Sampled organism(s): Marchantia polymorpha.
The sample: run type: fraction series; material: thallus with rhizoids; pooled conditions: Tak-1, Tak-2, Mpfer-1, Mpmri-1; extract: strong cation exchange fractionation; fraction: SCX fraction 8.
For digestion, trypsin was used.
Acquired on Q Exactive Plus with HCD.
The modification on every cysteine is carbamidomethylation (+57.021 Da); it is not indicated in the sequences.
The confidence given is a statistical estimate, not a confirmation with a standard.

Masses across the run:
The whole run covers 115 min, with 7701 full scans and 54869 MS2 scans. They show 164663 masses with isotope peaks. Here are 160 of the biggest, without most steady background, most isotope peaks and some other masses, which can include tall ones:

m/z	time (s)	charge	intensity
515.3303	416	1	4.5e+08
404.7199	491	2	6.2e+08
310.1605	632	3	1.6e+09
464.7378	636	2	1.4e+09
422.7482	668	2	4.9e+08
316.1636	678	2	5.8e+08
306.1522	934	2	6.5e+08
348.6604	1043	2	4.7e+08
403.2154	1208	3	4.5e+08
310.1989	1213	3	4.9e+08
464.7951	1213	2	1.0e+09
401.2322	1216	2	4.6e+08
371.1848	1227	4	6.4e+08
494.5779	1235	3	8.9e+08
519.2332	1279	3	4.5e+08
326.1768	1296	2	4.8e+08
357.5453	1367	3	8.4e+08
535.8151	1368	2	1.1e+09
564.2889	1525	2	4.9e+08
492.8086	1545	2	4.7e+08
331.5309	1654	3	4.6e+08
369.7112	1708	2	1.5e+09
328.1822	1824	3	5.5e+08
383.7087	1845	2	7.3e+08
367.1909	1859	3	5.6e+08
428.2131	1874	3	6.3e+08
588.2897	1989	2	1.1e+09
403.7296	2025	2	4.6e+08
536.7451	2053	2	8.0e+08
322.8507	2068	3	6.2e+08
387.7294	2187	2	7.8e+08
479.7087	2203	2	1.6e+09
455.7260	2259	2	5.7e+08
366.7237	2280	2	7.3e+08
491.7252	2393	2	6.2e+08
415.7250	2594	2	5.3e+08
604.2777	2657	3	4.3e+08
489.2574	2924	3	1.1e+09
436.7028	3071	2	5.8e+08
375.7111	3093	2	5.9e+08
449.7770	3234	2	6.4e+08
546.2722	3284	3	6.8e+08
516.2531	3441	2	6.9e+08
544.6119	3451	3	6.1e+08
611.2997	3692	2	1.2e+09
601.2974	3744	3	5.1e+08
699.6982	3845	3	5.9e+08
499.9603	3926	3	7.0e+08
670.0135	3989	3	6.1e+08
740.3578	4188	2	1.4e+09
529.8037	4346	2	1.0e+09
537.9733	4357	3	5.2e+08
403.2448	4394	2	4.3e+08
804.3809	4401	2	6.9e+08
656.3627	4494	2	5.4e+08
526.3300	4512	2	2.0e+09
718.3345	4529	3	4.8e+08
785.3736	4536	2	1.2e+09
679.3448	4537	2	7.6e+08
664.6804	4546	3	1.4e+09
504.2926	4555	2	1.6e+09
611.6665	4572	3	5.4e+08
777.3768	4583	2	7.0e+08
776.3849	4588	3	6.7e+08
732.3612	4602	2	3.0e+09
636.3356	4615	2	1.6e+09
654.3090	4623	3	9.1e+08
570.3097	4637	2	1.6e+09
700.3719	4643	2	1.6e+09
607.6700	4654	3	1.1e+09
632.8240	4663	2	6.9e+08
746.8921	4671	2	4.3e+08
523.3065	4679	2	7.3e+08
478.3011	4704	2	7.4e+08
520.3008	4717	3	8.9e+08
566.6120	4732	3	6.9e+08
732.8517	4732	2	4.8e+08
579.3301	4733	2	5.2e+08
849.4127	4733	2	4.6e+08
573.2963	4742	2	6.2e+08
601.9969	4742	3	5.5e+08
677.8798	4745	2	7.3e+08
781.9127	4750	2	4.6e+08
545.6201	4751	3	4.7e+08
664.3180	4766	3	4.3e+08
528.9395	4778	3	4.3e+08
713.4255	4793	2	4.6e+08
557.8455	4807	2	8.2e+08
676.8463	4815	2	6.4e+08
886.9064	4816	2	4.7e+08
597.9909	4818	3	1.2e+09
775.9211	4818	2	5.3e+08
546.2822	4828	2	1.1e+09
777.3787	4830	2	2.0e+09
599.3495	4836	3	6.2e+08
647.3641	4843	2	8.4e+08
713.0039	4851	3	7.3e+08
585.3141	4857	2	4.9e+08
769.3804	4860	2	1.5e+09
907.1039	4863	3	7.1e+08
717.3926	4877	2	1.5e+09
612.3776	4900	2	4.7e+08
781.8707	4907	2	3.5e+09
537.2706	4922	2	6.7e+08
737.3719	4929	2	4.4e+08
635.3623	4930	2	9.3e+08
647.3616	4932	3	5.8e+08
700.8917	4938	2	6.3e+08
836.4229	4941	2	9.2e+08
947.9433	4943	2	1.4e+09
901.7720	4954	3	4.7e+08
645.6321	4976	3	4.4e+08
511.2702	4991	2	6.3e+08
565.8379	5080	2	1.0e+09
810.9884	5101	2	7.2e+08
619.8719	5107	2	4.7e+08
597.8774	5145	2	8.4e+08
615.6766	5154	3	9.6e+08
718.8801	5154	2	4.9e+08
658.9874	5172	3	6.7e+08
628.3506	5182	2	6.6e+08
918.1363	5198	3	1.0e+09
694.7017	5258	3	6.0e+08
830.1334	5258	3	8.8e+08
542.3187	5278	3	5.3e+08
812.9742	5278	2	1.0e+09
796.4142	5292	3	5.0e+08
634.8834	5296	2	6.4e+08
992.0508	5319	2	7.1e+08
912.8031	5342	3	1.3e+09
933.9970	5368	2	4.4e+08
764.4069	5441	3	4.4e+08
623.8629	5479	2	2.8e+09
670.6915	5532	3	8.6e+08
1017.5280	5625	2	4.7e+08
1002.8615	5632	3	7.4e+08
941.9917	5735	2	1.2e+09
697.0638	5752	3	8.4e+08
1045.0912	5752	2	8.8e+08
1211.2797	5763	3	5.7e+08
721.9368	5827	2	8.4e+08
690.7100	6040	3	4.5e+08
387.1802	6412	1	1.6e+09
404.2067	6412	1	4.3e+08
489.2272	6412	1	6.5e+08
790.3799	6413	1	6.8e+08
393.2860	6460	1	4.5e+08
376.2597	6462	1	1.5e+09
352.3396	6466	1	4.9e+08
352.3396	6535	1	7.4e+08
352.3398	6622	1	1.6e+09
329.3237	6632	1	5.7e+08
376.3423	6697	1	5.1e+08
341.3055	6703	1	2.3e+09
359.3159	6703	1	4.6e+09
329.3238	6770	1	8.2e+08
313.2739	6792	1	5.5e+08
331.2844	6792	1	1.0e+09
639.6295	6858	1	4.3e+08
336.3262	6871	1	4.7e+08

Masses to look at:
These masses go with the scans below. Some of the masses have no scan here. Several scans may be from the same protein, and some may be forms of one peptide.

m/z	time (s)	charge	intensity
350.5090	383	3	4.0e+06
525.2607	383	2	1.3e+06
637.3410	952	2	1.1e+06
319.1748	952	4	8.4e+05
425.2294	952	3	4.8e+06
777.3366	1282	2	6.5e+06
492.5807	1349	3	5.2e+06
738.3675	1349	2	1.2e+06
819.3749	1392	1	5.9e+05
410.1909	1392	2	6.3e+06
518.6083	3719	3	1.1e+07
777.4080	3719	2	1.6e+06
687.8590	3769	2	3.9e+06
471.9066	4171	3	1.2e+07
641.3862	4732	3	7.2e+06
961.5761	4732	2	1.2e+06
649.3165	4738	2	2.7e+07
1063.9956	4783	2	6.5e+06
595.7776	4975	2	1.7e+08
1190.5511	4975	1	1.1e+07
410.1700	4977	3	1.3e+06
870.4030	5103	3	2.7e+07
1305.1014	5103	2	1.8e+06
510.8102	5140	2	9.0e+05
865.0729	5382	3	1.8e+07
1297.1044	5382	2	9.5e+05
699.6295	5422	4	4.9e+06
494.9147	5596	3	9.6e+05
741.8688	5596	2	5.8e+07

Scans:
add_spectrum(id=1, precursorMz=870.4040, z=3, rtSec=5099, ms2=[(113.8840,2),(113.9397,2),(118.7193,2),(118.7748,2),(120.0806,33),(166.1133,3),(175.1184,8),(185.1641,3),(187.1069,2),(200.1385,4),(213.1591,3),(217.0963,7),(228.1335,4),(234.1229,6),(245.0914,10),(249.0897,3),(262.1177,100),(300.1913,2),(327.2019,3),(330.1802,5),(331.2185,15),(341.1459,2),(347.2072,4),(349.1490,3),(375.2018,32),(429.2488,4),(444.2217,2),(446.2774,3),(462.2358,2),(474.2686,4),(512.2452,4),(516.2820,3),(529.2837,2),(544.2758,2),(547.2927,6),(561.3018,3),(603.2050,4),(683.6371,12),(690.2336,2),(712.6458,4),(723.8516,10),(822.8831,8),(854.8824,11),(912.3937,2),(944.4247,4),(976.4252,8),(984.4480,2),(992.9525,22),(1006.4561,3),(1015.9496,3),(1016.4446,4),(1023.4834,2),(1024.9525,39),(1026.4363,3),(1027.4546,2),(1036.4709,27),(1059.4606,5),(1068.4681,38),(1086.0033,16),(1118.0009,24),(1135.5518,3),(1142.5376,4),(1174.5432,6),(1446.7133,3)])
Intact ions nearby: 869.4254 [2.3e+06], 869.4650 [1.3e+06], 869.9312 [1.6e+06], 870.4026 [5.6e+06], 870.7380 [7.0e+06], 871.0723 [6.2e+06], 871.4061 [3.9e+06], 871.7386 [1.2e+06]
Proposed peptide: FNIVSPGADM[Oxidation]DIYFPYTDTDRR
Assignment confidence: very high
Source protein: Sucrose synthase (MARPO_0122s0057, A0A2R6W9W3)
Labelled peaks:
120.0806 imm F
166.1133 y2(2+)
175.1184 y1
185.1641 int. IV-28
187.1069 int. VS
200.1385 int. NI-28
213.1591 int. IV
228.1335 int. NI
234.1229 a2
245.0914 b2-17
262.1177 b2
300.1913 int. IVS
327.2019 int. NIV
331.2185 y2
341.1459 int. PGAD
347.2072 a3
375.2018 b3
446.2774 a4
474.2686 b4
512.2452 y8(2+)
529.2837 y4-18
544.2758 b5-17
547.2927 y4
561.3018 b5
603.2050 int. PGADM[Oxidation]D
723.8516 y11(2+)
822.8831 y13-64(2+)
854.8824 y13(2+)
912.3937 y14(2+)
944.4247 y16-64(2+)
976.4252 y16(2+)
992.9525 y17-64(2+)
1006.4561 y8-17
1015.9496 y17-18(2+)
1016.4446 y17-17(2+)
1023.4834 y8
1024.9525 y17(2+)
1036.4709 y18-64(2+)
1059.4606 y18-18(2+)
1068.4681 y18(2+)
1086.0033 y19-64(2+)
1118.0009 y19(2+)
1142.5376 y20-64(2+)
1174.5432 y20(2+)

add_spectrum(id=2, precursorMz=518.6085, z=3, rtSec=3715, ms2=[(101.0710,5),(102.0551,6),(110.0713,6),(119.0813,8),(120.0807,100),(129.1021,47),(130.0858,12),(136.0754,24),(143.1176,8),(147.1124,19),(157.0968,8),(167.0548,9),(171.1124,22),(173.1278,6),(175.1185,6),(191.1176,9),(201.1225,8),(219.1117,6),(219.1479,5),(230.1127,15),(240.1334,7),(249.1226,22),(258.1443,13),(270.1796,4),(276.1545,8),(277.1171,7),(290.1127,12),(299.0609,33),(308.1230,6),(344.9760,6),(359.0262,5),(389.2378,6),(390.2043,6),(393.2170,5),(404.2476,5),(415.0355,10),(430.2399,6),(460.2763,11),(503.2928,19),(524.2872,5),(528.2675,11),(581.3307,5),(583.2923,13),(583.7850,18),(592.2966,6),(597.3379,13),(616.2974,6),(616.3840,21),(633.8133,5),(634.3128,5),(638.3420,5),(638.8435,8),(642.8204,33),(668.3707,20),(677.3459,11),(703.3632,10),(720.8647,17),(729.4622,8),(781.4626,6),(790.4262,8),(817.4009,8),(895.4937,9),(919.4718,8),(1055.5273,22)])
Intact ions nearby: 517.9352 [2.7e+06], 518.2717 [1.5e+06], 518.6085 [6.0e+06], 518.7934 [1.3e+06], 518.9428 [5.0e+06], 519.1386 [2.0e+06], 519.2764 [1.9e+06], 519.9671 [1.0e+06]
Proposed peptide: LGVTQCNIAHALEK
Assignment confidence: very high
Source protein: Sucrose synthase (MARPO_0122s0057, A0A2R6W9W3)
Labelled peaks:
101.0710 imm Q
102.0551 imm E
110.0713 imm H
129.1021 y1-18
130.0858 y1-17
143.1176 a2
147.1124 y1
171.1124 b2
258.1443 y2-18
270.1796 b3
276.1545 y2
389.2378 y3
460.2763 y4
528.2675 y9(2+)
583.2923 b11(2+)
583.7850 y10-17(2+)
592.2966 y10(2+)
597.3379 y5
633.8133 y11-18(2+)
634.3128 y11-17(2+)
642.8204 y11(2+)
668.3707 y6
720.8647 y13(2+)
895.4937 y8
1055.5273 y9

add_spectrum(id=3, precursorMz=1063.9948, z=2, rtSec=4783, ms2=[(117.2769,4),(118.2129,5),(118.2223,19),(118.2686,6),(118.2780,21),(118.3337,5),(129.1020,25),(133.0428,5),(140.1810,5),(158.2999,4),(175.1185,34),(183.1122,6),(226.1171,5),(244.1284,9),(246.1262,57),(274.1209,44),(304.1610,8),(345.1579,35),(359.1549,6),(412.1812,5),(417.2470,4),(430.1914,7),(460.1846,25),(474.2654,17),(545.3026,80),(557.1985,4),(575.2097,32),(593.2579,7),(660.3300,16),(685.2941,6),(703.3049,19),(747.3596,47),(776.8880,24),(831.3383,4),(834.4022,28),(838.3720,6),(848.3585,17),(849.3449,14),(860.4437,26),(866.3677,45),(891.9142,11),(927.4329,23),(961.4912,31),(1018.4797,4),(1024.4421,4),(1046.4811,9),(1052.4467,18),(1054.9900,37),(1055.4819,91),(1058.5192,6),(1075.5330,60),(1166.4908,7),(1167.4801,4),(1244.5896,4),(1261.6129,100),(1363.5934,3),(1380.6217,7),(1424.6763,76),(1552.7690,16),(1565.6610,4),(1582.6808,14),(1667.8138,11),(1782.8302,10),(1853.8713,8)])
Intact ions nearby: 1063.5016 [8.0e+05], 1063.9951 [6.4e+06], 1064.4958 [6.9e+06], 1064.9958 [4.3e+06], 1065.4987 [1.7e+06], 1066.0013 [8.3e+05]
Proposed peptide: CLADDKYWNTLSDAGLER
Assignment confidence: very high
Source protein: Sucrose synthase (MARPO_0122s0057, A0A2R6W9W3)
Labelled peaks:
133.0428 a1
175.1185 y1
244.1284 int. DK
246.1262 a2
274.1209 b2
304.1610 y2
345.1579 b3
359.1549 int. DDK
417.2470 y3
430.1914 int. ADDK
460.1846 b4
474.2654 y4
545.3026 y5
557.1985 b5-18
575.2097 b5
660.3300 y6
685.2941 b6-18
703.3049 b6
747.3596 y7
776.8880 y13(2+)
834.4022 y14(2+)
838.3720 a7
848.3585 b7-18
849.3449 b7-17
860.4437 y8
866.3677 b7
891.9142 y15(2+)
927.4329 y16(2+)
961.4912 y9
1052.4467 b8
1054.9900 prec-18(2+)
1055.4819 prec-17(2+)
1075.5330 y10
1166.4908 b9
1244.5896 y11-17
1261.6129 y11
1363.5934 b11-17
1380.6217 b11
1424.6763 y12
1552.7690 y13
1565.6610 b13-17
1582.6808 b13
1782.8302 y15
1853.8713 y16

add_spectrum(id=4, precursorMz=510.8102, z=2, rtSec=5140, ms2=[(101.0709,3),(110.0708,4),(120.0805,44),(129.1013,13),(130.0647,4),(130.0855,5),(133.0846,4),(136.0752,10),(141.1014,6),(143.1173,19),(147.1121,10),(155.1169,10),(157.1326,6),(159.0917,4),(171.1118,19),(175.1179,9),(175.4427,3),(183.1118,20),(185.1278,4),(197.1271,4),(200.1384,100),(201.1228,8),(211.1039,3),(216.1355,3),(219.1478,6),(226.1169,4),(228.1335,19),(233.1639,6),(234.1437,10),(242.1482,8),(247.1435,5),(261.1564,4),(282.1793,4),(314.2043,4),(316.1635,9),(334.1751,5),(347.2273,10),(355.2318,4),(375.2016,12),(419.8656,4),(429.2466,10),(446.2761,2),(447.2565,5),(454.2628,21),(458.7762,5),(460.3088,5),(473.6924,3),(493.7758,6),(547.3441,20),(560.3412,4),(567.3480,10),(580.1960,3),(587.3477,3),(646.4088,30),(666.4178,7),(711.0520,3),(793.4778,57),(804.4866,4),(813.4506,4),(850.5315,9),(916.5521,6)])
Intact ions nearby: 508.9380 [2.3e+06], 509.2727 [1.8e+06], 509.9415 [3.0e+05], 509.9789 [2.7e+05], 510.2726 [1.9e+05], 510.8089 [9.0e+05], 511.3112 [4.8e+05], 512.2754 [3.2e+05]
Proposed peptide: NLFVSLLSK
Assignment confidence: very high
Source protein: Sucrose synthase (MARPO_0122s0057, A0A2R6W9W3)
Labelled peaks:
120.0805 imm F
129.1013 y1-18
130.0855 y1-17
147.1121 y1
183.1118 int. SL-18
200.1384 a2
201.1228 int. SL
211.1039 b2-17
216.1355 y2-18
219.1478 int. FV-28
228.1335 b2
233.1639 int. LF-28
234.1437 y2
247.1435 int. FV
261.1564 int. LF
314.2043 int. SLL
316.1635 int. FVS-18
334.1751 int. FVS
347.2273 y3
375.2016 b3
447.2565 int. LFVS
460.3088 y4
547.3441 y5
646.4088 y6
793.4778 y7

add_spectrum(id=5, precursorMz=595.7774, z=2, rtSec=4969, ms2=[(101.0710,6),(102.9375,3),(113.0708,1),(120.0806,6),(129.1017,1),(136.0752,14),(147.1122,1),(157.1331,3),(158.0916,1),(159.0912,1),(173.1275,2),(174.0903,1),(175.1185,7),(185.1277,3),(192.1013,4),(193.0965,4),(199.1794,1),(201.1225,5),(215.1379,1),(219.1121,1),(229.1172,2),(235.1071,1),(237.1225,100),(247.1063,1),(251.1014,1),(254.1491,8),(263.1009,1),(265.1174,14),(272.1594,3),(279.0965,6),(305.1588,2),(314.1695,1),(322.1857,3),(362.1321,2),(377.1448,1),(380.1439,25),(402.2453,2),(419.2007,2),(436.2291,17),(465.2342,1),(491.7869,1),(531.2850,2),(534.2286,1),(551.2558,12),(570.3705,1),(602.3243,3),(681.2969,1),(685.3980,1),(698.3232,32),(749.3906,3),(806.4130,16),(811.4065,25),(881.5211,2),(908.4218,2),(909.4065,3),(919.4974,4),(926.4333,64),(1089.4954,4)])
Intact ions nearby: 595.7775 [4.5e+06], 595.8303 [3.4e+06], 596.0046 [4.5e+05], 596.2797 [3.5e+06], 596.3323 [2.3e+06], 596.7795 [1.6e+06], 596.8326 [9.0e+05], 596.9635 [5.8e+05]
Proposed peptide: TYDLFDNFR
Assignment confidence: very high
Source protein: Sucrose synthase (MARPO_0122s0057, A0A2R6W9W3)
Labelled peaks:
120.0806 imm F
136.0752 imm Y
158.0916 y1-17
175.1185 y1
201.1225 int. DL-28
229.1172 int. DL
235.1071 int. FD-28
237.1225 a2
247.1063 b2-18
251.1014 int. YD-28
263.1009 int. FD
265.1174 b2
279.0965 int. YD
305.1588 y2-17
322.1857 y2
362.1321 b3-18
377.1448 int. FDN
380.1439 b3
419.2007 y3-17
436.2291 y3
534.2286 y4-17
551.2558 y4
681.2969 y5-17
698.3232 y5
811.4065 y6
908.4218 y7-18
909.4065 y7-17
926.4333 y7
1089.4954 y8
Probably co-isolated: ASLLGFAEGVAR, charge 2, m/z 595.83; its peaks: b3 272.1594, y4 402.2453, y5 531.2850, y6 602.3243, y7 749.3906, y8 806.4130, y9 919.4974

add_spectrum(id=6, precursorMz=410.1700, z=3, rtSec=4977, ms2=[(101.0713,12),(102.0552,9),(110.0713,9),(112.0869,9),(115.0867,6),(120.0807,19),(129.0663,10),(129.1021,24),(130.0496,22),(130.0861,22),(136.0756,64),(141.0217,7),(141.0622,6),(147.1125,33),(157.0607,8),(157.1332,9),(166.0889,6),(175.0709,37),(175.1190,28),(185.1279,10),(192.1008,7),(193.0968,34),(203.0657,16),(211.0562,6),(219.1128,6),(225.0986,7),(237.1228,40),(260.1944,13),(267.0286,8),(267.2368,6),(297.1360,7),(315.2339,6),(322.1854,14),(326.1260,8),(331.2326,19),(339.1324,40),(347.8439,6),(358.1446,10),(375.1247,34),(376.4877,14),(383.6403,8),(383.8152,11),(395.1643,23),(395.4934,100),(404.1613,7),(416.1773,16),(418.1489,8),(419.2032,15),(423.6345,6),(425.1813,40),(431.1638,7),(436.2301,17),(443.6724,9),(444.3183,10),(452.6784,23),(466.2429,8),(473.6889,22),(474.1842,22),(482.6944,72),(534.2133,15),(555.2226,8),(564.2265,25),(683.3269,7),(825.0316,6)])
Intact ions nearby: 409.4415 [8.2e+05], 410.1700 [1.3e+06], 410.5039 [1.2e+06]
Relative to scan 5, the neutral mass is about 37.95 Da heavier. Recurring here: that scan's y1, y2 and y3.
Proposed peptide: TYDLFDNFR plus a calcium ion in place of two protons (+37.947 Da), site not determined
Assignment confidence: high
Source protein: Sucrose synthase (MARPO_0122s0057, A0A2R6W9W3)
Labelled peaks:
112.0869 imm R-17
120.0807 imm F
136.0756 imm Y
175.1190 y1
237.1228 a2
322.1854 y2
376.4877 y8(3+)
404.1613 prec-18(3+)
416.1773 y6-18(2+)
419.2032 y3-17
425.1813 y6(2+)
436.2301 y3
473.6889 y7-18(2+)
474.1842 y7-17(2+)
482.6944 y7(2+)
555.2226 y8-18(2+)
564.2265 y8(2+)

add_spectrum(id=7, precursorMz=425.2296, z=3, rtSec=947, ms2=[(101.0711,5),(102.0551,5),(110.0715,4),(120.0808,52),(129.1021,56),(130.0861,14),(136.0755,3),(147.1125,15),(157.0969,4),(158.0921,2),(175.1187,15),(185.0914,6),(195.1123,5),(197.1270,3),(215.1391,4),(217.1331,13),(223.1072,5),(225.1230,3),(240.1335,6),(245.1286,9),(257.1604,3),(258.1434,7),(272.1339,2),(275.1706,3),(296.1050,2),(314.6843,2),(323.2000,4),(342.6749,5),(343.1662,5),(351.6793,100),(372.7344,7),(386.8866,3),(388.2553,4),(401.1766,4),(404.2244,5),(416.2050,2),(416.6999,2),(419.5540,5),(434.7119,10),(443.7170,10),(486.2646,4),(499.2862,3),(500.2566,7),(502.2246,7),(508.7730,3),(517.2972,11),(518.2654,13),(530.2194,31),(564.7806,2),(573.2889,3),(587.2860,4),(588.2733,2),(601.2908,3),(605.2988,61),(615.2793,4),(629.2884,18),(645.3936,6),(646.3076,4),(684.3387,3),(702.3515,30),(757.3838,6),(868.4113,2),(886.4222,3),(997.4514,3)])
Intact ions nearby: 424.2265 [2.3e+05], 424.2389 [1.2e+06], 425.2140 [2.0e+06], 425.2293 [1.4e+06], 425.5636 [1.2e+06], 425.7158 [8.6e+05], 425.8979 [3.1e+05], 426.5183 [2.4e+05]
Proposed peptide: DREEVKEIQK
Assignment confidence: very high
Source protein: Sucrose synthase (MARPO_0122s0057, A0A2R6W9W3)
Labelled peaks:
101.0711 imm Q
102.0551 imm E
129.1021 y1-18
130.0861 y1-17
147.1125 y1
257.1604 y2-18
258.1434 y2-17
272.1339 b2
275.1706 y2
314.6843 y5-17(2+)
323.2000 y5(2+)
372.7344 y6(2+)
386.8866 y9(3+)
388.2553 y3
401.1766 b3
419.5540 prec-17(3+)
434.7119 b7-18(2+)
443.7170 b7(2+)
499.2862 y4-18
500.2566 b8(2+)
502.2246 a4
517.2972 y4
530.2194 b4
601.2908 a5
629.2884 b5
645.3936 y5
757.3838 b6
868.4113 b7-18
886.4222 b7
Probably co-isolated: FPSNTQR, charge 2, m/z 425.21; its peaks: y1 175.1187, b2 245.1286, y3 404.2244, y4 518.2654, y5 605.2988, y6 702.3515

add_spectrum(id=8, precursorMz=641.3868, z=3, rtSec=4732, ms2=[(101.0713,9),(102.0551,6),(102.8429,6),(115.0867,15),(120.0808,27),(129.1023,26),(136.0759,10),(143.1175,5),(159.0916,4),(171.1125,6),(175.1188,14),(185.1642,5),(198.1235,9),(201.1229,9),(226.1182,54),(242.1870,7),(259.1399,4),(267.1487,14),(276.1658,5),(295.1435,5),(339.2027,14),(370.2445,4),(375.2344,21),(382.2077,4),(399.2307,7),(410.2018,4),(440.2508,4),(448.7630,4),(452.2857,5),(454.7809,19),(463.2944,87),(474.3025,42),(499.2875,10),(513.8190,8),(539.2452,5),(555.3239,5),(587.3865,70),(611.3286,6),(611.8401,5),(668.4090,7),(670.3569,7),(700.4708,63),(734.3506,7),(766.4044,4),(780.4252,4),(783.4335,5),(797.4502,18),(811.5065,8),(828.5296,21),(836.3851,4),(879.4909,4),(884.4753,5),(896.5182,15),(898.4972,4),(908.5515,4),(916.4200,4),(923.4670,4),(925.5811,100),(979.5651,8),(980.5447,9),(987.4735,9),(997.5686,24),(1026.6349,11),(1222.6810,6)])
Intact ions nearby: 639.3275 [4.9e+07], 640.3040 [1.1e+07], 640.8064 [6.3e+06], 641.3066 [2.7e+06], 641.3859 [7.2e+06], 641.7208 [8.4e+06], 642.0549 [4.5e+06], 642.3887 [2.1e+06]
Proposed peptide: IKQQGLEVTPQILVVTR
Assignment confidence: very high
Source protein: Sucrose synthase (MARPO_0122s0057, A0A2R6W9W3)
Labelled peaks:
101.0713 imm Q
102.0551 imm E
143.1175 int. GL-28
171.1125 int. GL
175.1188 y1
198.1235 int. PQ-28
201.1229 int. VT
226.1182 int. PQ
242.1870 b2
259.1399 y2-17
276.1658 y2
339.2027 int. PQI
370.2445 b3
375.2344 y3
399.2307 b7(2+)
440.2508 b8-17(2+)
448.7630 b8(2+)
452.2857 int. PQIL
454.7809 y8-17(2+)
463.2944 y8(2+)
474.3025 y4
499.2875 b9(2+)
513.8190 y9(2+)
555.3239 b5
587.3865 y5
611.8401 b11(2+)
668.4090 b6
700.4708 y6
780.4252 b7-17
797.4502 b7
811.5065 y7-17
828.5296 y7
879.4909 b8-17
896.5182 b8
908.5515 y8-17
925.5811 y8
979.5651 b9-18
980.5447 b9-17
997.5686 b9
1026.6349 y9
1222.6810 b11

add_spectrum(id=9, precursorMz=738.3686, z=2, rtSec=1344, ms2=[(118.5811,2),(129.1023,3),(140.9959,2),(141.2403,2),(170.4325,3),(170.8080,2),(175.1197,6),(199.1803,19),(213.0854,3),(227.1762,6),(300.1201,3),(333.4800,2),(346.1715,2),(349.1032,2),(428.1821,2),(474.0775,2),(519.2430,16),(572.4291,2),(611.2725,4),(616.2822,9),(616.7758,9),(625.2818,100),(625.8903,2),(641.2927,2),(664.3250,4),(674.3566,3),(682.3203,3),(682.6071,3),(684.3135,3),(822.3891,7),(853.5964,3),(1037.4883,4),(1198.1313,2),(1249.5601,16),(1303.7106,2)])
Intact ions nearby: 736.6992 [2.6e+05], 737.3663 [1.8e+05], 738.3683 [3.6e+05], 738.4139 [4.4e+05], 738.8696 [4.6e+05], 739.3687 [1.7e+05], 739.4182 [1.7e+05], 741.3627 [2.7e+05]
Proposed peptide: LIPDSQGTSCNKR
Assignment confidence: high
Source protein: Sucrose synthase (MARPO_0122s0057, A0A2R6W9W3)
Labelled peaks:
175.1197 y1
199.1803 a2
213.0854 int. PD
227.1762 b2
300.1201 int. PDS
519.2430 y9(2+)
616.2822 y11-18(2+)
616.7758 y11-17(2+)
625.2818 y11(2+)
664.3250 y5
822.3891 y7
1037.4883 y9
1249.5601 y11

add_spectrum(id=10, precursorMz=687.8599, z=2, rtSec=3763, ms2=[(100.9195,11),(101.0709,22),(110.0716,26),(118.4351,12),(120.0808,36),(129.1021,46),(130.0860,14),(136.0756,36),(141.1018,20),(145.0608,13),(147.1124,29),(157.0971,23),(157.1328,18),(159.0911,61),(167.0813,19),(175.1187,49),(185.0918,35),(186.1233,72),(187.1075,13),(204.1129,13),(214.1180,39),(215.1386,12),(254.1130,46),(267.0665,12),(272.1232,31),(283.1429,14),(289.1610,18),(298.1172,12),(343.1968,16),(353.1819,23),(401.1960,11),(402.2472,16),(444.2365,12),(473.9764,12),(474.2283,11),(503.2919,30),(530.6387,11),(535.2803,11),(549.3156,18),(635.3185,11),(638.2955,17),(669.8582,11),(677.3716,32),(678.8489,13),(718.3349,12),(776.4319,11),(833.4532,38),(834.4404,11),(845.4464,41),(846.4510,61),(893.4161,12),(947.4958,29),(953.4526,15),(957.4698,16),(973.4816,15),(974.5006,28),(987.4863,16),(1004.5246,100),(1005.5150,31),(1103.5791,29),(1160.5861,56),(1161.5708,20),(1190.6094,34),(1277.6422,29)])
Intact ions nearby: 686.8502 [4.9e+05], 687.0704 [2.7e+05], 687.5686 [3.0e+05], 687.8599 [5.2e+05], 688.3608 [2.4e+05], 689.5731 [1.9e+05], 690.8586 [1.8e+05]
Proposed peptide: PSSVGNGVQFLNR
Assignment confidence: very high
Source protein: Sucrose synthase (MARPO_0122s0057, A0A2R6W9W3)
Labelled peaks:
101.0709 imm Q
120.0808 imm F
157.0971 a2
167.0813 b2-18
175.1187 y1
185.0918 b2
187.1075 int. SV
254.1130 b3-18
272.1232 b3
289.1610 y2
353.1819 b4-18
402.2472 y3
549.3156 y4
677.3716 y5
678.8489 prec-18(2+)
776.4319 y6
833.4532 y7
947.4958 y8
973.4816 b10
987.4863 y9-17
1004.5246 y9
1103.5791 y10
1190.6094 y11
1277.6422 y12

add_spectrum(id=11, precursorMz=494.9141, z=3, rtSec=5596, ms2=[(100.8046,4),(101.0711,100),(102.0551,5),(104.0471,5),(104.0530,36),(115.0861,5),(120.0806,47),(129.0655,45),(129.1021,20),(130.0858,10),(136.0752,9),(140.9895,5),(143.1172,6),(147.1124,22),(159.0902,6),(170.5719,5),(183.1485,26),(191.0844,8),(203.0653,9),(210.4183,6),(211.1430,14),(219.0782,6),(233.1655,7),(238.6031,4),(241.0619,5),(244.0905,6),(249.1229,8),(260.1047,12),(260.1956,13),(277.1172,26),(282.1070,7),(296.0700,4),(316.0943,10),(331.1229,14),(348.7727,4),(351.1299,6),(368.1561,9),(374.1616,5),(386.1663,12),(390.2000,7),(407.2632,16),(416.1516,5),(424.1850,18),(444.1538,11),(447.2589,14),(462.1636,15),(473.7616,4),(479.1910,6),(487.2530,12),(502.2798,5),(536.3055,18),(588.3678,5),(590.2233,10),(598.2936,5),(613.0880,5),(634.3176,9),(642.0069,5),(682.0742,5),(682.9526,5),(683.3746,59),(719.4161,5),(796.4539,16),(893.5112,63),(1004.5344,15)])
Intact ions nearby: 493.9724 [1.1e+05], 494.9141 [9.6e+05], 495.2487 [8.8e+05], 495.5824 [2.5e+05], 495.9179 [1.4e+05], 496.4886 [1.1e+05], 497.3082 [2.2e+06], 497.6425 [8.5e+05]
Proposed peptide: GADSMQPLFEFLK
Assignment confidence: very high
Source protein: Sucrose synthase (MARPO_0122s0057, A0A2R6W9W3)
Labelled peaks:
101.0711 a2
102.0551 imm E
104.0530 imm M
120.0806 imm F
129.0655 b2
129.1021 y1-18
130.0858 y1-17
147.1124 y1
183.1485 int. PL-28
191.0844 int. SM-28
203.0653 int. DS
211.1430 int. PL
219.0782 int. SM
244.0905 b3
249.1229 int. FE-28
260.1047 int. MQ
260.1956 y2
277.1172 int. FE
331.1229 b4
390.2000 int. LFE
407.2632 y3
424.1850 int. FEF
444.1538 b5-18
447.2589 y7(2+)
462.1636 b5
487.2530 int. PLFE
502.2798 y8-18(2+)
536.3055 y4
590.2233 b6
634.3176 int. PLFEF
683.3746 y5
796.4539 y6
893.5112 y7
1004.5344 y8-17

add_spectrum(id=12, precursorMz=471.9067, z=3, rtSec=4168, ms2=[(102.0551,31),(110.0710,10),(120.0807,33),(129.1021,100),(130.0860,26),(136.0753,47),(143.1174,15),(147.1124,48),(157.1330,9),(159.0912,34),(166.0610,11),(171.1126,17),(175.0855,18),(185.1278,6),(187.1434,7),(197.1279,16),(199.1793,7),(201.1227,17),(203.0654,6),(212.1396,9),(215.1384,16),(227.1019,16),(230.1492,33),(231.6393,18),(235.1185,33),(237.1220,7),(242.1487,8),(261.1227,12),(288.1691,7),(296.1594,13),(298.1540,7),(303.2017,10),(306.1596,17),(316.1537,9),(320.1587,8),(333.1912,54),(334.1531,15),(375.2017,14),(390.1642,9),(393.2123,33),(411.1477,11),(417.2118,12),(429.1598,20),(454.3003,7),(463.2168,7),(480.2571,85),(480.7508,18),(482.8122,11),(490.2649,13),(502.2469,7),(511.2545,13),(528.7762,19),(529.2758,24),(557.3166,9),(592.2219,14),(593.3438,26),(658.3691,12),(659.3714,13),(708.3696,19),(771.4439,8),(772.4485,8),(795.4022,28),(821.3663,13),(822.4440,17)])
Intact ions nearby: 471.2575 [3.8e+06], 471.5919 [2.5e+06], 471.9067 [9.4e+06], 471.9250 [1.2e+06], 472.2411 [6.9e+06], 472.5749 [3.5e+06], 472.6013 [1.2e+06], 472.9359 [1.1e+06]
Proposed peptide: TKYPESDIFWK
Assignment confidence: very high
Source protein: Sucrose synthase (MARPO_0122s0057, A0A2R6W9W3)
Labelled peaks:
102.0551 imm E
120.0807 imm F
129.1021 y1-18
130.0860 y1-17
136.0753 imm Y
147.1124 y1
159.0912 imm W
203.0654 int. SD
212.1396 b2-18
227.1019 int. PE
230.1492 b2
237.1220 b4-17(2+)
261.1227 int. YP
306.1596 int. FW-28
333.1912 y2
334.1531 int. FW
375.2017 b3-18
390.1642 int. YPE
393.2123 b3
429.1598 int. PESD
463.2168 int. SDIF
480.2571 y3
490.2649 b4
502.2469 y8-18(2+)
511.2545 y8(2+)
593.3438 y4
708.3696 y5
795.4022 y6
821.3663 b7

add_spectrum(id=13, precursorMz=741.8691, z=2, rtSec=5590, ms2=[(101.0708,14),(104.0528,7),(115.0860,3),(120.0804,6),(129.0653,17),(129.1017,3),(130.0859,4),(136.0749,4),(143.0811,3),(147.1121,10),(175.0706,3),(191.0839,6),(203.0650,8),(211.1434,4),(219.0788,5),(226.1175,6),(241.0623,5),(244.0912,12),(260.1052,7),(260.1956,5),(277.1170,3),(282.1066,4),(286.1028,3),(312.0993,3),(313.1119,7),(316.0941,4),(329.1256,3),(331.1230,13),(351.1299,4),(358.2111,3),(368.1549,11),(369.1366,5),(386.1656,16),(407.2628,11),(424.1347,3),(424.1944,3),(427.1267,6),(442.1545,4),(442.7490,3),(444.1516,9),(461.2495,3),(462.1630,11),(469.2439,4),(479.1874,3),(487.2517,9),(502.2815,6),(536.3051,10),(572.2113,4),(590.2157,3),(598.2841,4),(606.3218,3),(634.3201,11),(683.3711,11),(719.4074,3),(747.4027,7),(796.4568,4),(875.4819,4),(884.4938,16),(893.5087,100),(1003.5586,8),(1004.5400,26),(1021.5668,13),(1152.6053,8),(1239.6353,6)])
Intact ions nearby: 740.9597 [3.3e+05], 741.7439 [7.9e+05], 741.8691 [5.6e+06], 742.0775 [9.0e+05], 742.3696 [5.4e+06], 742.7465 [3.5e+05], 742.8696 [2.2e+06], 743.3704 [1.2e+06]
The same neutral mass as scan 11, at another charge and at about the same time. Recurring here: scan 11's b6, y1, y2, y3, y4, y5, y6 and y7.
Proposed peptide: GADSMQPLFEFLK
Assignment confidence: very high
Source protein: Sucrose synthase (MARPO_0122s0057, A0A2R6W9W3)
Labelled peaks:
101.0708 a2
104.0528 imm M
120.0804 imm F
129.0653 b2
129.1017 y1-18
130.0859 y1-17
147.1121 y1
175.0706 int. DS-28
191.0839 int. SM-28
203.0650 int. DS
211.1434 int. PL
219.0788 int. SM
226.1175 int. QP
244.0912 b3
260.1052 int. MQ
260.1956 y2
277.1170 int. FE
313.1119 b4-18
331.1230 b4
358.2111 int. PLF
407.2628 y3
444.1516 b5-18
462.1630 b5
487.2517 int. PLFE
502.2815 y8-18(2+)
536.3051 y4
572.2113 b6-18
590.2157 b6
634.3201 int. PLFEF
683.3711 y5
747.4027 int. PLFEFL
796.4568 y6
893.5087 y7
1003.5586 y8-18
1004.5400 y8-17
1021.5668 y8
1152.6053 y9
1239.6353 y10

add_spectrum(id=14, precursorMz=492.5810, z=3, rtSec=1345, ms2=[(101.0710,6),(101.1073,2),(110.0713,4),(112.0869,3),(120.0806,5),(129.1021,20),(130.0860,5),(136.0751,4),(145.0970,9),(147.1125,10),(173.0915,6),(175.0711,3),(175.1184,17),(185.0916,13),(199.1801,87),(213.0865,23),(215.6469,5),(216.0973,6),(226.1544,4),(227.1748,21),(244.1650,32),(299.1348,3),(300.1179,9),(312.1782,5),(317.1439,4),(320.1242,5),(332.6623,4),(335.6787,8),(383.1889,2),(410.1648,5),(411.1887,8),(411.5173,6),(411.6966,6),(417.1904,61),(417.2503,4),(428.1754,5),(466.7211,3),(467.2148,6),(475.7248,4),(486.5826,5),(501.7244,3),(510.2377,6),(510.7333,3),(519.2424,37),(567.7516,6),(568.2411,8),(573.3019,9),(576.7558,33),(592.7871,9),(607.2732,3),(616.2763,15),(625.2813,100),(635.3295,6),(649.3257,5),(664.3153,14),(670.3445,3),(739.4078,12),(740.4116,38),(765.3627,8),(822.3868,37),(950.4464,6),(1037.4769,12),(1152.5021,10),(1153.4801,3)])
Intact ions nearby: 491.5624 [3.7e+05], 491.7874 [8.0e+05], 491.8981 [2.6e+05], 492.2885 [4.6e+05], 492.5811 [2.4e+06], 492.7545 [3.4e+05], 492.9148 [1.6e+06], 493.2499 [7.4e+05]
Same neutral mass as scan 9, at another charge and at about the same time. Shared peaks include scan 9's b2, y1, y5, y7, y9, y9(2+) and y11(2+).
Proposed peptide: LIPDSQGTSCNKR
Assignment confidence: very high
Source protein: Sucrose synthase (MARPO_0122s0057, A0A2R6W9W3)
Labelled peaks:
101.0710 imm Q
101.1073 imm K
112.0869 imm R-17
175.1184 y1
185.0916 int. PD-28
199.1801 a2
213.0865 int. PD
216.0973 int. SQ
227.1748 b2
300.1179 int. PDS
332.6623 y5(2+)
383.1889 y6(2+)
411.6966 y7(2+)
417.1904 y11(3+)
428.1754 int. PDSQ
466.7211 y8-18(2+)
467.2148 y8-17(2+)
475.7248 y8(2+)
510.2377 y9-18(2+)
510.7333 y9-17(2+)
519.2424 y9(2+)
567.7516 y10-18(2+)
568.2411 y10-17(2+)
576.7558 y10(2+)
616.2763 y11-18(2+)
625.2813 y11(2+)
664.3153 y5
765.3627 y6
822.3868 y7
950.4464 y8
1037.4769 y9
1152.5021 y10

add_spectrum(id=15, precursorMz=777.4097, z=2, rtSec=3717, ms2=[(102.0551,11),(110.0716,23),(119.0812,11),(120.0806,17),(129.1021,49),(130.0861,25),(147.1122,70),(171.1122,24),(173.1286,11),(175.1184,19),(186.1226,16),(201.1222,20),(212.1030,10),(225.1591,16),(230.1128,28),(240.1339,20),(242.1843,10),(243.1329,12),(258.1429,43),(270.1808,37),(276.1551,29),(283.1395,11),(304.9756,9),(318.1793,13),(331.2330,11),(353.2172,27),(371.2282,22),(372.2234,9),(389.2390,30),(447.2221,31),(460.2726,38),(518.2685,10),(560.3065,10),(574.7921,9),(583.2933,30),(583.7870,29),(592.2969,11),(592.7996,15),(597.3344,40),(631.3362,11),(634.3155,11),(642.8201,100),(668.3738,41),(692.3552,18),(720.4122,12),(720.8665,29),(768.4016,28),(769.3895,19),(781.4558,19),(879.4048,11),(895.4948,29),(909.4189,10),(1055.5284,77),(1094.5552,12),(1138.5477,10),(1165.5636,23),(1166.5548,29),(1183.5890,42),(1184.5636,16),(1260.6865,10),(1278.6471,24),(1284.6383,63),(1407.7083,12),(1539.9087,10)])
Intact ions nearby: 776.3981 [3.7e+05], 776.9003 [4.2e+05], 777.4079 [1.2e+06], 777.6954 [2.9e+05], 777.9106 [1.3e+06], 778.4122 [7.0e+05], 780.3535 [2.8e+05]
The same neutral mass as scan 2, in a different charge state and at about the same time. The peaks in common include that scan's y4, y5, y6, y8, y9, y10(2+), y11(2+) and y13(2+).
Proposed peptide: LGVTQCNIAHALEK
Assignment confidence: very high
Source protein: Sucrose synthase (MARPO_0122s0057, A0A2R6W9W3)
Labelled peaks:
102.0551 imm E
110.0716 imm H
129.1021 y1-18
130.0861 y1-17
147.1122 y1
171.1122 b2
173.1286 int. VT-28
201.1222 int. VT
212.1030 int. TQ-18
230.1128 int. TQ
242.1843 a3
243.1329 int. LE
258.1429 y2-18
270.1808 b3
276.1551 y2
353.2172 b4-18
371.2282 b4
389.2390 y3
460.2726 y4
583.2933 b11(2+)
583.7870 y10-17(2+)
592.2969 y10(2+)
592.7996 y10(2+) M+1
597.3344 y5
634.3155 y11-17(2+)
642.8201 y11(2+)
668.3738 y6
692.3552 y12(2+)
720.8665 y13(2+)
768.4016 prec-18(2+)
781.4558 y7
895.4948 y8
1055.5284 y9
1165.5636 b11
1166.5548 y10-17
1183.5890 y10
1278.6471 b12
1284.6383 y11
1407.7083 b13

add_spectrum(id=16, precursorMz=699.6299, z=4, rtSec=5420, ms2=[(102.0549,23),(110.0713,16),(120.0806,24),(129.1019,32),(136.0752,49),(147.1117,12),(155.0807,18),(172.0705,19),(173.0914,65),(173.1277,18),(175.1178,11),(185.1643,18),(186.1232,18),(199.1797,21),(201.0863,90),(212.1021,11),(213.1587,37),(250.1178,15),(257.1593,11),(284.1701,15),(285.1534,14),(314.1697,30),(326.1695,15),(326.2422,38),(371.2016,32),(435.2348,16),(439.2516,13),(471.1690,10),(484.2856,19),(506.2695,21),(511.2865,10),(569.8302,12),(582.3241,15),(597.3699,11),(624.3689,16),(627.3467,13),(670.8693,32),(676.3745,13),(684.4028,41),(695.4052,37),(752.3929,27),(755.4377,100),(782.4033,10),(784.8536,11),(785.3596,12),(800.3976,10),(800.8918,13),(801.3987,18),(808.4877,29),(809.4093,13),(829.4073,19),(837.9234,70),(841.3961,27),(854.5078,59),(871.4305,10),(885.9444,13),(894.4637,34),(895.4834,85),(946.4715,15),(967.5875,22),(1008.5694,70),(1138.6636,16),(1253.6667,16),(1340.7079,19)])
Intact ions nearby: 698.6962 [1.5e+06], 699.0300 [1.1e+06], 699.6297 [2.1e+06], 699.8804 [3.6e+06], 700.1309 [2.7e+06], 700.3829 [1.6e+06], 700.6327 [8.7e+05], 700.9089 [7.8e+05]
Proposed peptide: AELAGKPDLIIGNYSDGNLVASLLSHK
Assignment confidence: very high
Source protein: Sucrose synthase (MARPO_0122s0057, A0A2R6W9W3)
Labelled peaks:
102.0549 imm E
110.0713 imm H
129.1019 y1-18
136.0752 imm Y
147.1117 y1
172.0705 int. GN
173.0914 a2
185.1643 int. LV-28
186.1232 int. GK
201.0863 b2
213.1587 int. LV
257.1593 int. AGK
284.1701 y2
285.1534 int. IGN
314.1697 b3
326.1695 int. PDL
371.2016 y3
439.2516 int. PDLI
484.2856 y4
569.8302 y11(2+)
597.3699 y5
627.3467 y12(2+)
684.4028 y6
752.3929 y14(2+)
755.4377 y7
782.4033 b8
800.3976 y15-18(2+)
800.8918 y15-17(2+)
801.3987 y15-17(2+) M+1
809.4093 y15(2+)
829.4073 y16-17(2+)
837.9234 y16(2+)
854.5078 y8
885.9444 y17-17(2+)
894.4637 y17(2+)
895.4834 b9
967.5875 y9
1008.5694 b10
1138.6636 y11
1253.6667 y12
1340.7079 y13

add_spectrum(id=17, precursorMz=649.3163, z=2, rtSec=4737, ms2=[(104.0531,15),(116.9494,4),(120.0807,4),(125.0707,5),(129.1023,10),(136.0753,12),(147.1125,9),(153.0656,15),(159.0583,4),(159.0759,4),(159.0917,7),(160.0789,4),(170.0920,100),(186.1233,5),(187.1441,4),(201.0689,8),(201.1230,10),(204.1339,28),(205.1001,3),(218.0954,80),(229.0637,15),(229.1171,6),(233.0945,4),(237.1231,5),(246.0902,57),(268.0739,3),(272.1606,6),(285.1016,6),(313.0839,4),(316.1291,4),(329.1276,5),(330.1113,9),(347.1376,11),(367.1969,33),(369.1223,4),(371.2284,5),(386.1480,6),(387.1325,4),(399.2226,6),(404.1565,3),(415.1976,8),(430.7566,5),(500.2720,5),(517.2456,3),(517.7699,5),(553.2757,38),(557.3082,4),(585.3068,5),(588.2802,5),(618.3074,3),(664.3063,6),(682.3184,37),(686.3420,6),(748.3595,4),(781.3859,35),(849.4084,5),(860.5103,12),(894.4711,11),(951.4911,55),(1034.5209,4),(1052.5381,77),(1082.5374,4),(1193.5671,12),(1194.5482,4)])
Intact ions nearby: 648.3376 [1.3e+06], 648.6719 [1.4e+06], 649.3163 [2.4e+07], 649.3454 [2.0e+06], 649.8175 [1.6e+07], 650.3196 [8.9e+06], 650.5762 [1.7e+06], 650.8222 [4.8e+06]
Proposed peptide: NMTGLVEWYGK
Assignment confidence: very high
Source protein: Sucrose synthase (MARPO_0122s0057, A0A2R6W9W3)
Labelled peaks:
104.0531 imm M
129.1023 y1-18
136.0753 imm Y
147.1125 y1
159.0759 int. TG
159.0917 imm W
186.1233 y2-18
201.1230 int. VE-28
204.1339 y2
205.1001 int. MT-28
218.0954 a2
229.0637 b2-17
229.1171 int. VE
233.0945 int. MT
246.0902 b2
272.1606 int. TGL
316.1291 int. EW
329.1276 b3-18
330.1113 b3-17
347.1376 b3
367.1969 y3
371.2284 int. TGLV
386.1480 b4-18
387.1325 b4-17
399.2226 int. GLVE
404.1565 b4
415.1976 int. VEW
517.2456 b5
517.7699 y9-18(2+)
553.2757 y4
664.3063 y5-18
682.3184 y5
781.3859 y6
894.4711 y7
951.4911 y8
1034.5209 y9-18
1052.5381 y9

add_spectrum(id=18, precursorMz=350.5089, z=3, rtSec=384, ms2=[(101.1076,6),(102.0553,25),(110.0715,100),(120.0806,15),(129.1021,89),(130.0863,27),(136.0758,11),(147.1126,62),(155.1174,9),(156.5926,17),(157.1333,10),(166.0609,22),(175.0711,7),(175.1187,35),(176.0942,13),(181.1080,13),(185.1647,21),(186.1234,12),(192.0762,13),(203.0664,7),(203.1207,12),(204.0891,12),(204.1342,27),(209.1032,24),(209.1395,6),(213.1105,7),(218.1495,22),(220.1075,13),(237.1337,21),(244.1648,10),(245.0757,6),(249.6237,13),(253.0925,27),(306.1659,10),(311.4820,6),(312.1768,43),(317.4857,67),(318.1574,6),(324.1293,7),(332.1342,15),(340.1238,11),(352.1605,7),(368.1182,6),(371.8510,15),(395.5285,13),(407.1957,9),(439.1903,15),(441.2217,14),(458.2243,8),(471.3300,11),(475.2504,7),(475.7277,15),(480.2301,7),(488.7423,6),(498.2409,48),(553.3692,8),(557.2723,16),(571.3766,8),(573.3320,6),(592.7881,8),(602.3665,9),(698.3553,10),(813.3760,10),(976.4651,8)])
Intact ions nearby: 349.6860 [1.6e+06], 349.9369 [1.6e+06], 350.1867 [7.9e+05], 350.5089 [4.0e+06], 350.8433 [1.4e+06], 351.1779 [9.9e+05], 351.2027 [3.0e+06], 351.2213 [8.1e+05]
Proposed peptide: VHDSLGEHR
Assignment confidence: very high
Source protein: Sucrose synthase (MARPO_0122s0057, A0A2R6W9W3)
Labelled peaks:
102.0553 imm E
110.0715 imm H
156.5926 y2(2+)
175.1187 y1
209.1395 a2
237.1337 b2
249.6237 y4(2+)
306.1659 y5(2+)
312.1768 y2
317.4857 y8(3+)
324.1293 int. GEH
340.1238 int. HDS
352.1605 b3
407.1957 y7(2+)
439.1903 b4
441.2217 y3
475.7277 y8(2+)
480.2301 y4-18
498.2409 y4
698.3553 y6
813.3760 y7

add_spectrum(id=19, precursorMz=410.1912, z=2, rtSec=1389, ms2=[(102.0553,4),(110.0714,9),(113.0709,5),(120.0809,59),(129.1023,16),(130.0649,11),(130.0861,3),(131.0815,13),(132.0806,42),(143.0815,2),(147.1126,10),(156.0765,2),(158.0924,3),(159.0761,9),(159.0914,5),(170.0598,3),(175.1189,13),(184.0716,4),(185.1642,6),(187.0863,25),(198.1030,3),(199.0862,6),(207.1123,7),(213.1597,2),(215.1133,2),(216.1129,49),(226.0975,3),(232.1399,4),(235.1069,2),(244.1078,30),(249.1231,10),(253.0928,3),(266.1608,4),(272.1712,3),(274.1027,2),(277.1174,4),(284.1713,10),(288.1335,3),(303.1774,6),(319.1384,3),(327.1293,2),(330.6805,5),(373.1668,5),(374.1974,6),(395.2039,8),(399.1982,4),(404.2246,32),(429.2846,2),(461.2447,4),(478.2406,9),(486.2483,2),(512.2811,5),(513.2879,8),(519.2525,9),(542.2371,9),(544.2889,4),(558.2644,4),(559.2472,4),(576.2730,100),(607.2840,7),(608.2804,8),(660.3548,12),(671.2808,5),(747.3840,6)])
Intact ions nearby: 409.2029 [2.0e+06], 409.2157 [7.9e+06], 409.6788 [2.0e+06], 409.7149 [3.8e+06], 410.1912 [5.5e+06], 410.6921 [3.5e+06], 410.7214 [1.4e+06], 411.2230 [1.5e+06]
Proposed peptide: GWGDTAGR
Assignment confidence: very high
Source protein: Sucrose synthase (MARPO_0122s0057, A0A2R6W9W3)
Labelled peaks:
158.0924 y1-17
159.0914 imm W
175.1189 y1
215.1133 y2-17
216.1129 a2
226.0975 b2-18
232.1399 y2
244.1078 b2
274.1027 int. GDT
303.1774 y3
373.1668 y7-17(2+)
404.2246 y4
519.2525 y5
558.2644 y6-18
559.2472 y6-17
576.2730 y6

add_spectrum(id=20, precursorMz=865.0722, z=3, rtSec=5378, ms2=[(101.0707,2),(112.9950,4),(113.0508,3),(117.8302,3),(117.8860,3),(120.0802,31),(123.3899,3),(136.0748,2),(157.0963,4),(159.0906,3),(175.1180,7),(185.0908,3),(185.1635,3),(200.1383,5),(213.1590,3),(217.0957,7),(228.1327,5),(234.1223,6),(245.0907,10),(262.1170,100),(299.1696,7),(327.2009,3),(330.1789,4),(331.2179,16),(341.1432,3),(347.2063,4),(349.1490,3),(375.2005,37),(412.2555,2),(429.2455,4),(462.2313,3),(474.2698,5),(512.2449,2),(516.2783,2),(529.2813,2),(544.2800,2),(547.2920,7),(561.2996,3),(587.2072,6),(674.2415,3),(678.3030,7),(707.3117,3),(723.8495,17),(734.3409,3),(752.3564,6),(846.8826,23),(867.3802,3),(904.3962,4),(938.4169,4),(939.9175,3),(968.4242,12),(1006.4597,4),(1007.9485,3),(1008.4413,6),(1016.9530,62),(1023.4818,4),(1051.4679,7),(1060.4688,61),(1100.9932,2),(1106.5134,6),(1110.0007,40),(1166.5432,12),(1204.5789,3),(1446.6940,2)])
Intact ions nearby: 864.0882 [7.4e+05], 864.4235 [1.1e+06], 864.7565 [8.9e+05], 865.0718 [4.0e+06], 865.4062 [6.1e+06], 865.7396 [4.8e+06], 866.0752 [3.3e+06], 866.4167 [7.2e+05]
Against scan 1, this peptide measures about 16.00 Da lighter. Recurring here: scan 1's b4, b5, y1, y2, y4, y8, y8(2+) and y11(2+). Shifted by that mass, divided by the ion's charge: that scan's y13(2+) to 846.8826, y14(2+) to 904.3962, y16(2+) to 968.4242, y17(2+) to 1016.9530, y18(2+) to 1060.4688.
Proposed peptide: FNIVSPGADMDIYFPYTDTDRR
Assignment confidence: very high
Source protein: Sucrose synthase (MARPO_0122s0057, A0A2R6W9W3)
Labelled peaks:
120.0802 imm F
136.0748 imm Y
157.0963 int. SP-28
175.1180 y1
185.0908 int. SP
185.1635 int. IV-28
200.1383 int. NI-28
213.1590 int. IV
228.1327 int. NI
234.1223 a2
245.0907 b2-17
262.1170 b2
327.2009 int. NIV
331.2179 y2
341.1432 int. PGAD
347.2063 a3
375.2005 b3
474.2698 b4
512.2449 y8(2+)
529.2813 y4-18
547.2920 y4
561.2996 b5
587.2072 int. PGADMD
723.8495 y11(2+)
846.8826 y13(2+)
904.3962 y14(2+)
939.9175 y15(2+)
968.4242 y16(2+)
1006.4597 y8-17
1007.9485 y17-18(2+)
1008.4413 y17-17(2+)
1016.9530 y17(2+)
1023.4818 y8
1051.4679 y18-18(2+)
1060.4688 y18(2+)
1100.9932 y19-18(2+)
1110.0007 y19(2+)
1166.5432 y20(2+)
1446.6940 y11

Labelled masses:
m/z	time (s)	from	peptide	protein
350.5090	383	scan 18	VHDSLGEHR	Sucrose synthase (A0A2R6W9W3)
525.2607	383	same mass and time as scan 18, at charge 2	VHDSLGEHR	Sucrose synthase (A0A2R6W9W3)
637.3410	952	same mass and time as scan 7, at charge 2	DREEVKEIQK	Sucrose synthase (A0A2R6W9W3)
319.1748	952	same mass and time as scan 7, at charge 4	DREEVKEIQK	Sucrose synthase (A0A2R6W9W3)
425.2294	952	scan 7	DREEVKEIQK	Sucrose synthase (A0A2R6W9W3)
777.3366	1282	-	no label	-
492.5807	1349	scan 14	LIPDSQGTSCNKR	Sucrose synthase (A0A2R6W9W3)
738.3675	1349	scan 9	LIPDSQGTSCNKR	Sucrose synthase (A0A2R6W9W3)
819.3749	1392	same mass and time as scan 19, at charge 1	GWGDTAGR	Sucrose synthase (A0A2R6W9W3)
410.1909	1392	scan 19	GWGDTAGR	Sucrose synthase (A0A2R6W9W3)
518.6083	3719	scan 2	LGVTQCNIAHALEK	Sucrose synthase (A0A2R6W9W3)
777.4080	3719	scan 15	LGVTQCNIAHALEK	Sucrose synthase (A0A2R6W9W3)
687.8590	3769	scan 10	PSSVGNGVQFLNR	Sucrose synthase (A0A2R6W9W3)
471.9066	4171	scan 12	TKYPESDIFWK	Sucrose synthase (A0A2R6W9W3)
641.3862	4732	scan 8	IKQQGLEVTPQILVVTR	Sucrose synthase (A0A2R6W9W3)
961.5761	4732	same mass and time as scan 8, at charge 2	IKQQGLEVTPQILVVTR	Sucrose synthase (A0A2R6W9W3)
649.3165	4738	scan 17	NMTGLVEWYGK	Sucrose synthase (A0A2R6W9W3)
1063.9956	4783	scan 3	CLADDKYWNTLSDAGLER	Sucrose synthase (A0A2R6W9W3)
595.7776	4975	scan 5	TYDLFDNFR	Sucrose synthase (A0A2R6W9W3)
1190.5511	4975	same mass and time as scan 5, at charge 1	TYDLFDNFR	Sucrose synthase (A0A2R6W9W3)
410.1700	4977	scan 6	TYDLFDNFR and a calcium ion in place of two protons (+37.947 Da), position not fixed by the fragments	Sucrose synthase (A0A2R6W9W3)
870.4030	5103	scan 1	FNIVSPGADM[Oxidation]DIYFPYTDTDRR	Sucrose synthase (A0A2R6W9W3)
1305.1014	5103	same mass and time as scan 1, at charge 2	FNIVSPGADM[Oxidation]DIYFPYTDTDRR	Sucrose synthase (A0A2R6W9W3)
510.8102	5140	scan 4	NLFVSLLSK	Sucrose synthase (A0A2R6W9W3)
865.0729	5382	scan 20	FNIVSPGADMDIYFPYTDTDRR	Sucrose synthase (A0A2R6W9W3)
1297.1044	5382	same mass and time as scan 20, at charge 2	FNIVSPGADMDIYFPYTDTDRR	Sucrose synthase (A0A2R6W9W3)
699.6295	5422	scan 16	AELAGKPDLIIGNYSDGNLVASLLSHK	Sucrose synthase (A0A2R6W9W3)
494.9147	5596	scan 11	GADSMQPLFEFLK	Sucrose synthase (A0A2R6W9W3)
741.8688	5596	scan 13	GADSMQPLFEFLK	Sucrose synthase (A0A2R6W9W3)

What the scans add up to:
- Scans 1, 2, 3, 4, 5, 6, 7, 8, 9, 10, 11, 12, 13, 14, 15, 16, 17, 18, 19 and 20: 15 peptides of Sucrose synthase (MARPO_0122s0057, A0A2R6W9W3). These scans cover residues 11-28, 147-159, 168-180, 236-243, 318-347, 397-448, 516-537, 581-591, 615-624, 631-639 and 727-744 of its 832 residues.